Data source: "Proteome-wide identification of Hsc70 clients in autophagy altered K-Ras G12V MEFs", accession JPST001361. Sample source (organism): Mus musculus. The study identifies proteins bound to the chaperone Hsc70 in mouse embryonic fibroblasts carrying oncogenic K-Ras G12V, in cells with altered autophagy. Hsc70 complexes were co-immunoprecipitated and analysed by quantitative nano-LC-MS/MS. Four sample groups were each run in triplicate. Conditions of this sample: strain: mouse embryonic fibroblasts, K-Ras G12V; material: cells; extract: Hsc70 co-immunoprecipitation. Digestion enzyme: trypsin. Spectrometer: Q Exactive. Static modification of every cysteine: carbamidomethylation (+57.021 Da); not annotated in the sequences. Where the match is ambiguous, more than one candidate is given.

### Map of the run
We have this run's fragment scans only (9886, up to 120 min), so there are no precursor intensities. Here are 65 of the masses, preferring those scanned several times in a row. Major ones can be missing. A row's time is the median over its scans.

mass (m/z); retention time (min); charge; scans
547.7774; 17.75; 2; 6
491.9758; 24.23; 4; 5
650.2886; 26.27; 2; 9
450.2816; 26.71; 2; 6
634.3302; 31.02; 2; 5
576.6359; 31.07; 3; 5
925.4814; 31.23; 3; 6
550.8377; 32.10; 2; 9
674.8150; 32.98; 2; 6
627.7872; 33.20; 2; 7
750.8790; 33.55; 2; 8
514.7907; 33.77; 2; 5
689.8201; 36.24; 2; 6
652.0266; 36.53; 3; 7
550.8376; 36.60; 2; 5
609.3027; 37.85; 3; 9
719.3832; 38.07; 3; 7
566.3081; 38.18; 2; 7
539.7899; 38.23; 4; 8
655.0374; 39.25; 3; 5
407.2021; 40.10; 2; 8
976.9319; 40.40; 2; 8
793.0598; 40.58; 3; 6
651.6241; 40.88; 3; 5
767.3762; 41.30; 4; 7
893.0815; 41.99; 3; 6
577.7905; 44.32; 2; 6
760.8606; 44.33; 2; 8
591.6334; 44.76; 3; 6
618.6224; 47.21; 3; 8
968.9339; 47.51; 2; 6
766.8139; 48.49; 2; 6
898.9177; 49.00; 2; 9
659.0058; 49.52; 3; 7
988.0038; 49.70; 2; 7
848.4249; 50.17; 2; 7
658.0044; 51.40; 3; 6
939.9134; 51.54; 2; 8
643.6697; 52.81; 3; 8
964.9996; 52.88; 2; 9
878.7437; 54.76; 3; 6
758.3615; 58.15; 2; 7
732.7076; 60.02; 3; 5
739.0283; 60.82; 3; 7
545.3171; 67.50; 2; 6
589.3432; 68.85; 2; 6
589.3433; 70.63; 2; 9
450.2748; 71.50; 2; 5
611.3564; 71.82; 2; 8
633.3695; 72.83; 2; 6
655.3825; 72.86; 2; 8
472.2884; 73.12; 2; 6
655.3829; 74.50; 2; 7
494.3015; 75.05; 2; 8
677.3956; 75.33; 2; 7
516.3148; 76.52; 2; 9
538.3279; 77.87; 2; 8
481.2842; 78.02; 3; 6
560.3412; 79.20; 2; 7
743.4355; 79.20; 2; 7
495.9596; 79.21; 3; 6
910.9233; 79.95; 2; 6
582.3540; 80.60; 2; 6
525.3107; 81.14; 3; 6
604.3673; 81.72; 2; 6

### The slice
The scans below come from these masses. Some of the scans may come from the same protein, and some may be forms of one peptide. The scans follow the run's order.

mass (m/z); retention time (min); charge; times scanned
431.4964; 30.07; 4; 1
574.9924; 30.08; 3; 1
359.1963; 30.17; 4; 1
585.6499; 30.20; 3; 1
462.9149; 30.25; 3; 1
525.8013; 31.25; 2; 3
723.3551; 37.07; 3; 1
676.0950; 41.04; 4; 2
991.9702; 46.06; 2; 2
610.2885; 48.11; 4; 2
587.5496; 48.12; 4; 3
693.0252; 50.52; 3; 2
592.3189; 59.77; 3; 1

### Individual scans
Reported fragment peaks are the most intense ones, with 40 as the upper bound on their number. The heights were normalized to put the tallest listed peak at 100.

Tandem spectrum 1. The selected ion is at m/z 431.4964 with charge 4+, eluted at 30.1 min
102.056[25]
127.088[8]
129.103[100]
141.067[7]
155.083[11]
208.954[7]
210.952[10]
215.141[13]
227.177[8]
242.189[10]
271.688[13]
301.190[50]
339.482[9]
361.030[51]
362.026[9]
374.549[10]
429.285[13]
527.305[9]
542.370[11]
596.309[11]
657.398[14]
Proposed peptides:
1. IEGELKGPELDLKGPK - highly likely, 90%
Protein: AHNAK nucleoprotein (Ahnak, E9Q616)
Fragment matches: 129.103 [y1-H2O+] | 301.190 [y3+] | 102.056 [immonium E] | 657.398 [y6+] | 215.141 [a2+] | 271.688 [y5++] | 429.285 [y4+] | 542.370 [y5+] | 527.305 [y10++]

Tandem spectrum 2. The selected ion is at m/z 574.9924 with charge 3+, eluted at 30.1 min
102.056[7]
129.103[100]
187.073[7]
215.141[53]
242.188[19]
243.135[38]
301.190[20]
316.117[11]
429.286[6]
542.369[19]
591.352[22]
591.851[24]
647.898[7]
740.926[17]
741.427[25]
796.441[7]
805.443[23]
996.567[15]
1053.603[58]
Same neutral mass as scan 1, in a different charge state and at about the same time. Shared peaks include scan 1's y3+, y4+ and y5+.
Proposed peptides:
1. IEGELKGPELDLKGPK - almost certain, 99%
Protein: AHNAK nucleoprotein (Ahnak, E9Q616)
Fragment matches: 129.103 [y1-H2O+] | 1053.603 [y10+] | 215.141 [y4++] | 243.135 [b2+] | 741.427 [y14++ 13C] | 591.851 [y11++ 13C] | 805.443 [y15++] | 591.352 [y11++] | 301.190 [y3+] | 242.188 [internal LK] | 542.369 [y5+] | 740.926 [y14++] | 996.567 [y9+] | 316.117 [internal EGE] | 102.056 [immonium E] | 187.073 [internal EG] | 796.441 [y15-H2O++] | 647.898 [y12++] | 429.286 [y4+]

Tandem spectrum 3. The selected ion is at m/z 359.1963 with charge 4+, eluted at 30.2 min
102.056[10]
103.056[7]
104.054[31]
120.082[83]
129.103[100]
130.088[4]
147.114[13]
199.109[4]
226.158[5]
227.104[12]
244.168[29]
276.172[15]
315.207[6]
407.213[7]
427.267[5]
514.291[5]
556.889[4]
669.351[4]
Proposed peptides:
1. FKMPEMNIKAPK - highly likely, 90%
Protein: AHNAK nucleoprotein (Ahnak, E9Q616)
Fragment matches: 129.103 [y1-H2O+] | 120.082 [immonium F] | 104.054 [immonium M] | 244.168 [y2+] | 276.172 [b2+] | 147.114 [y1+] | 227.104 [internal PE] | 102.056 [immonium E] | 407.213 [b3+] | 315.207 [y3+] | 226.158 [y2-H2O+] | 514.291 [y9++] | 427.267 [internal NIKA] | 199.109 [internal PE-CO] | 130.088 [y1-NH3+]

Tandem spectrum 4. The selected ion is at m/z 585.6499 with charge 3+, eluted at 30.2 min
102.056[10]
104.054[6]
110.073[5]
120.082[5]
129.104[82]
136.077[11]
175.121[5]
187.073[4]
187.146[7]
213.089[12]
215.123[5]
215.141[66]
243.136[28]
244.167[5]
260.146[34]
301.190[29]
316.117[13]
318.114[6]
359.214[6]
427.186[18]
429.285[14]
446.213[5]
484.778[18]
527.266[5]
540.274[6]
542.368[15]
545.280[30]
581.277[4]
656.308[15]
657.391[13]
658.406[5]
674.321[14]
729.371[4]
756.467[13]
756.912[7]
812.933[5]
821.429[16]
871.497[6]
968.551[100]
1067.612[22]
Proposed peptides:
1. IEGEMKVPDVDIKGPK - almost certain, 99%
Protein: AHNAK nucleoprotein (Ahnak, E9Q616)
Fragment matches: 968.551 [y9+] | 129.104 [y1-H2O+] | 215.141 [y4++] | 260.146 [internal MK] | 301.190 [y3+] | 243.136 [b2+] | 1067.612 [y10+] | 484.778 [y9++] | 427.186 [internal PDVD] | 821.429 [y15++] | 542.368 [y5+] | 429.285 [y4+] | 657.391 [y6+] | 756.467 [y7+] | 316.117 [internal EGE] | 213.089 [internal PD] | 102.056 [immonium E] | 756.912 [y14++] | 104.054 [immonium M] | 359.214 [internal MKV] | 318.114 [internal GEM] | 540.274 [internal PDVDI] | 871.497 [y8+] | 244.167 [y2+] | 446.213 [internal GEMK] | 812.933 [y15-NH3++] | 187.073 [internal EG]

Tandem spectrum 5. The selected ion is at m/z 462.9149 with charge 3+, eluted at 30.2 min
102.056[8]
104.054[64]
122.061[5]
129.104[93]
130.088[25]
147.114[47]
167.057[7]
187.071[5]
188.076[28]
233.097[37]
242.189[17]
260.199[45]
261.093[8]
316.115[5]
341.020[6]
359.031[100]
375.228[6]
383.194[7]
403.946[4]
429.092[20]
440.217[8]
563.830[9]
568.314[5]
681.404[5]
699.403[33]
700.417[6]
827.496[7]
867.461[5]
Proposed peptides:
1. MEGELKGPGIDIK - almost certain, 99%
Protein: AHNAK nucleoprotein (Ahnak, E9Q616)
Fragment matches: 129.104 [y1-H2O+] | 104.054 [immonium M] | 147.114 [y1+] | 260.199 [y2+] | 233.097 [a2+] | 699.403 [y7+] | 130.088 [y1-NH3+] | 242.189 [y2-H2O+] | 563.830 [y11++] | 261.093 [b2+] | 102.056 [immonium E] | 383.194 [internal PGID] | 827.496 [y8+] | 375.228 [y3+] | 316.115 [internal EGE] | 187.071 [internal EG] | 681.404 [y7-H2O+]

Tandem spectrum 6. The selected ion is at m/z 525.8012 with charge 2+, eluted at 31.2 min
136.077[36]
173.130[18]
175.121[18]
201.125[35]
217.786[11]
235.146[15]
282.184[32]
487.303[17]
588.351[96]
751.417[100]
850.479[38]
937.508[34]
Proposed peptides:
1. LSVYTALQR - almost certain, 99%
Protein: Plectin (Plec, Q9QXS1)
Fragment matches: 751.417 [y6+] | 588.351 [y5+] | 850.479 [y7+] | 136.077 [immonium Y] | 201.125 [b2+] | 937.508 [y8+] | 282.184 [b3-H2O+] | 175.121 [y1+] | 173.130 [a2+] | 487.303 [y4+]

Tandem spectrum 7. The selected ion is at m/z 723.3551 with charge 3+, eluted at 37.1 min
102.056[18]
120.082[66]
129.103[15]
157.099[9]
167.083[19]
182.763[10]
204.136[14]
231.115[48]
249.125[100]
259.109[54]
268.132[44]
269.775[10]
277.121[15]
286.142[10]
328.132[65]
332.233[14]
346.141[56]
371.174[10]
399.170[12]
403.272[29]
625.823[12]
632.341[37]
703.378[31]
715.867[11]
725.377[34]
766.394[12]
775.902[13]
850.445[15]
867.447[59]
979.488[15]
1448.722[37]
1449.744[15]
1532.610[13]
Proposed peptides:
1. EFSAPSTPTGTLEFAGGDAKGK - almost certain, 99%
Protein: AHNAK nucleoprotein (Ahnak, E9Q616)
Fragment matches: 249.125 [a2+] | 120.082 [immonium F] | 867.447 [y18++] | 346.141 [b3-H2O+] | 259.109 [b2-H2O+] | 268.132 [internal PST-H2O] | 632.341 [y7+] | 1448.722 [y15+] | 703.378 [y8+] | 403.272 [y4+] | 102.056 [a1+] | 979.488 [y10+] | 850.445 [y9+] | 277.121 [b2+] | 129.103 [y1-H2O+] | 204.136 [y2+] | 332.233 [y3+] | 625.823 [y13++] | 766.394 [y16-H2O++] | 715.867 [y15-H2O++] | 286.142 [internal PST]

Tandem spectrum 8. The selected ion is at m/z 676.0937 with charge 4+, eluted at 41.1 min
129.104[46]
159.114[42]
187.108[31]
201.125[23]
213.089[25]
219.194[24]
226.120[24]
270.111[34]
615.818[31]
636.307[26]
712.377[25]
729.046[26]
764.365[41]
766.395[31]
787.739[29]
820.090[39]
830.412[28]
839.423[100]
Proposed peptides:
1. VSGPDLDMNLKGPSLKGDLGASSPSMK - about even, 60%
Protein: AHNAK nucleoprotein (Ahnak, E9Q616), if the peptide is right
Fragment matches: 129.104 [y1-H2O+] | 159.114 [a2+] | 764.365 [y8+] | 820.090 [y24+++] | 270.111 [internal GPD] | 187.108 [b2+] | 766.395 [y16++] | 787.739 [y23+++] | 636.307 [y6+] | 213.089 [internal PD] | 226.120 [b3-H2O+] | 201.125 [internal SL]

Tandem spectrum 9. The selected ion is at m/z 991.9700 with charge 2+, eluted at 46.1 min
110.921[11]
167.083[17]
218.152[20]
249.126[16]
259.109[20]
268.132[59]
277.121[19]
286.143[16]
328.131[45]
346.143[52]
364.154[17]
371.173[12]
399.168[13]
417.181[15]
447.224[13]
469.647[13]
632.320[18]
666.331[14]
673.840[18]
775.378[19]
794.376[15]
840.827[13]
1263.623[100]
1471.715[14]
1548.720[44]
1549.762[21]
Relative to scan 7, the neutral mass is about 185.12 Da lighter. Shared peaks include scan 7's b2+. Moved by the same mass: that scan's y4+ to 218.152 (y2+ here), y7+ to 447.224 (y5+ here), y10+ to 794.376 (y8+ here), y15+ to 1263.623 (y13+ here).
Proposed peptides:
1. EFSAPSTPTGTLEFAGGDAK - highly likely, 90%
Protein: AHNAK nucleoprotein (Ahnak, E9Q616)
Fragment matches: 1263.623 [y13+] | 268.132 [internal PST-H2O] | 346.143 [b3-H2O+] | 218.152 [y2+] | 259.109 [b2-H2O+] | 277.121 [b2+] | 673.840 [y14-H2O++] | 632.320 [y13++] | 364.154 [b3+] | 249.126 [a2+] | 286.143 [internal PST] | 417.181 [b4-H2O+] | 794.376 [y8+] | 447.224 [y5+]

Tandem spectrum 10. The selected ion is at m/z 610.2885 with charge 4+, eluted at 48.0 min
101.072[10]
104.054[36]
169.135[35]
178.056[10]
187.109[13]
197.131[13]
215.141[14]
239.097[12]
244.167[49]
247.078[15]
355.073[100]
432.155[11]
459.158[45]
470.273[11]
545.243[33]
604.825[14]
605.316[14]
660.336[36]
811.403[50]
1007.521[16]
Proposed peptides:
1. MDINAPDMDVQGPDWHLKMPK - highly likely, 90%
Protein: AHNAK nucleoprotein (Ahnak, E9Q616)
Fragment matches: 244.167 [y2+] | 459.158 [internal PDMD] | 104.054 [immonium M] | 660.336 [y11-NH3++] | 545.243 [b5+] | 247.078 [b2+] | 604.825 [y10++] | 470.273 [y7++] | 101.072 [immonium Q]

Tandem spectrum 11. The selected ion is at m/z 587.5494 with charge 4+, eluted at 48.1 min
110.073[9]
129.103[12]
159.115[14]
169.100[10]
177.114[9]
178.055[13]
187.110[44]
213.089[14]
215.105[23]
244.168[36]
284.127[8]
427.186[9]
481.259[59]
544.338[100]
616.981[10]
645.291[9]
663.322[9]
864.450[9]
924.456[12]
Proposed peptides:
1. VDVSVPDVDVHGPDWNLKMPK - about even, 60%
Protein: AHNAK nucleoprotein (Ahnak, E9Q616), if the peptide is right
Fragment matches: 187.110 [a2+] | 244.168 [y2+] | 215.105 [b2+] | 924.456 [y16++] | 129.103 [y1-H2O+] | 110.073 [immonium H]

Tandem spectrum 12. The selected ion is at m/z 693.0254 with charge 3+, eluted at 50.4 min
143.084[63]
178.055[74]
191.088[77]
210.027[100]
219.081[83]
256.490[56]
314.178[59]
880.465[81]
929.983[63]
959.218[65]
Proposed peptides:
1. SMVEEGTGLRLLEAAAQSSK - about even, 60%
Protein: Plectin (Plec, Q9QXS1), if the peptide is right
Fragment matches: 219.081 [b2+] | 880.465 [y17++] | 191.088 [a2+] | 929.983 [y18++]

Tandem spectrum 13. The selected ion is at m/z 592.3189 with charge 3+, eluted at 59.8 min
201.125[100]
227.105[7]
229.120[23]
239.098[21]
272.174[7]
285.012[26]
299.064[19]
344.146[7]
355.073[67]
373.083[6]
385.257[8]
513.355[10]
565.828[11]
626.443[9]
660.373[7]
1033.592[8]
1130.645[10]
Proposed peptides:
1. DIDITSPEFMIKIPR - almost certain, 99%
Protein: AHNAK nucleoprotein (Ahnak, E9Q616)
Fragment matches: 201.125 [a2+] | 229.120 [b2+] | 565.828 [y9++] | 1130.645 [y9+] | 513.355 [y4+] | 626.443 [y5+] | 385.257 [y3+] | 1033.592 [y8+] | 227.105 [internal PE] | 344.146 [b3+] | 272.174 [y2+]

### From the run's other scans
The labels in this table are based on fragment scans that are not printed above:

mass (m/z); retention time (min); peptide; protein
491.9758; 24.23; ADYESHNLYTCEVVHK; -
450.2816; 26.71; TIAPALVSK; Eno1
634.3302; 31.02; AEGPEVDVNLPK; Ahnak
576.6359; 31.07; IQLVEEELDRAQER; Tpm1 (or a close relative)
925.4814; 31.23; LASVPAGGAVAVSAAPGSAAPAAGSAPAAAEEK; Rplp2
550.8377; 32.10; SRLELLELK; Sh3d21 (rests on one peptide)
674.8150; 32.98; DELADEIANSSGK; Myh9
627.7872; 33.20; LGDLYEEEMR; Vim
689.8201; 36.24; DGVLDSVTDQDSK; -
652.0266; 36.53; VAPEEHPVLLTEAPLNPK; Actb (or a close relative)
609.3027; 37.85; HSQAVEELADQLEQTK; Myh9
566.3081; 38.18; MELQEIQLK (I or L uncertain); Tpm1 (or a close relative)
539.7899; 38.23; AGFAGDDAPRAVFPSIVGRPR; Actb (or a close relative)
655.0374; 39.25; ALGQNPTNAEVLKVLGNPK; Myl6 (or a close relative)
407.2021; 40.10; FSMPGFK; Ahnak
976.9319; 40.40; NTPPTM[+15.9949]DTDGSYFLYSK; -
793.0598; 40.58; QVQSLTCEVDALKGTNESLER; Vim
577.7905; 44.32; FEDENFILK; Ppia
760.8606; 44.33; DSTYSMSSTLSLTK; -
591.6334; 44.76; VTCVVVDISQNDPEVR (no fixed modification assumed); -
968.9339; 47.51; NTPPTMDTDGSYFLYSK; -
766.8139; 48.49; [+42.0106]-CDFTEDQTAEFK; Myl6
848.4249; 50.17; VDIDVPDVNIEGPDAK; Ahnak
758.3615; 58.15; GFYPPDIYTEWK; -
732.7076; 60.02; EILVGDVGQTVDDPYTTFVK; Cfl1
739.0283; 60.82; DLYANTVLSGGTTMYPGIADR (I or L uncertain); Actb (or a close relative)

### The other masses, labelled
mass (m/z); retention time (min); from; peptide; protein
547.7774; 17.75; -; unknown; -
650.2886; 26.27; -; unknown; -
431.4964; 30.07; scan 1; IEGELKGPELDLKGPK; Ahnak
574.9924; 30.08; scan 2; IEGELKGPELDLKGPK; Ahnak
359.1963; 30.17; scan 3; FKMPEMNIKAPK; Ahnak
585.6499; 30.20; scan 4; IEGEMKVPDVDIKGPK; Ahnak
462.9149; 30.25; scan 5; MEGELKGPGIDIK; Ahnak
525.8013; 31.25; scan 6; LSVYTALQR; Plec
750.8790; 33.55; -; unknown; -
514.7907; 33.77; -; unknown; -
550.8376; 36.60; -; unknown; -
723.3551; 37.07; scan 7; EFSAPSTPTGTLEFAGGDAKGK; Ahnak
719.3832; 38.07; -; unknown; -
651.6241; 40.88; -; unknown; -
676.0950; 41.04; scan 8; VSGPDLDMNLKGPSLKGDLGASSPSMK (uncertain); Ahnak, if the peptide is right
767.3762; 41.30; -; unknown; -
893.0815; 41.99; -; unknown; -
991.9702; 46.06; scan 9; EFSAPSTPTGTLEFAGGDAK; Ahnak
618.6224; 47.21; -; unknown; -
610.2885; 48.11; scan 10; MDINAPDMDVQGPDWHLKMPK; Ahnak
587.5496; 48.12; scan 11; VDVSVPDVDVHGPDWNLKMPK (uncertain); Ahnak, if the peptide is right
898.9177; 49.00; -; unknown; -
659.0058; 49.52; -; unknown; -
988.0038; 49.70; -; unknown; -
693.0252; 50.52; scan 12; SMVEEGTGLRLLEAAAQSSK (uncertain); Plec, if the peptide is right
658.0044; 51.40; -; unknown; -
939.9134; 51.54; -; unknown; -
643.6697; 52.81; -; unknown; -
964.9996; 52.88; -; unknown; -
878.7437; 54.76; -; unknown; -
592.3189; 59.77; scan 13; DIDITSPEFMIKIPR; Ahnak
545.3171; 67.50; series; likely a PEG-type polymer or detergent, one of a series with steps of C2H4O; -
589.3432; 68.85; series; likely a PEG-type polymer or detergent, one of a series with steps of C2H4O; -
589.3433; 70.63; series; likely a PEG-type polymer or detergent, one of a series with steps of C2H4O; -
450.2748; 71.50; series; likely a PEG-type polymer or detergent, one of a series with steps of C2H4O; -
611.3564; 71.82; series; likely a PEG-type polymer or detergent, one of a series with steps of C2H4O; -
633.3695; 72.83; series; likely a PEG-type polymer or detergent, one of a series with steps of C2H4O; -
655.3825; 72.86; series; likely a PEG-type polymer or detergent, one of a series with steps of C2H4O; -
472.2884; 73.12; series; likely a PEG-type polymer or detergent, one of a series with steps of C2H4O; -
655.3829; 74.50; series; likely a PEG-type polymer or detergent, one of a series with steps of C2H4O; -
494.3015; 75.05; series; likely a PEG-type polymer or detergent, one of a series with steps of C2H4O; -
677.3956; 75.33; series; likely a PEG-type polymer or detergent, one of a series with steps of C2H4O; -
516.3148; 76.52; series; likely a PEG-type polymer or detergent, one of a series with steps of C2H4O; -
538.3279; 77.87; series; likely a PEG-type polymer or detergent, one of a series with steps of C2H4O; -
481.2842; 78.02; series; likely a PEG-type polymer or detergent, one of a series with steps of C2H4O; -
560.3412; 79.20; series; likely a PEG-type polymer or detergent, one of a series with steps of C2H4O; -
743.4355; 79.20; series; likely a PEG-type polymer or detergent, one of a series with steps of C2H4O; -
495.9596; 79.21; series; likely a PEG-type polymer or detergent, one of a series with steps of C2H4O; -
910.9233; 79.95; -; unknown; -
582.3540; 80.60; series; likely a PEG-type polymer or detergent, one of a series with steps of C2H4O; -
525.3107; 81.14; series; likely a PEG-type polymer or detergent, one of a series with steps of C2H4O; -
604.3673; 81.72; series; likely a PEG-type polymer or detergent, one of a series with steps of C2H4O; -

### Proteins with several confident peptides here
- Scans 1, 2, 3, 4, 5, 7, 9, 10 and 13: 8 peptides of AHNAK nucleoprotein (Ahnak, E9Q616). These scans cover residues 173-187, 1219-1234, 1308-1319, 1359-1379, 2321-2336, 4188-4200 and 5561-5582 of its 5656 residues. Scans 8 and 11 may belong here too.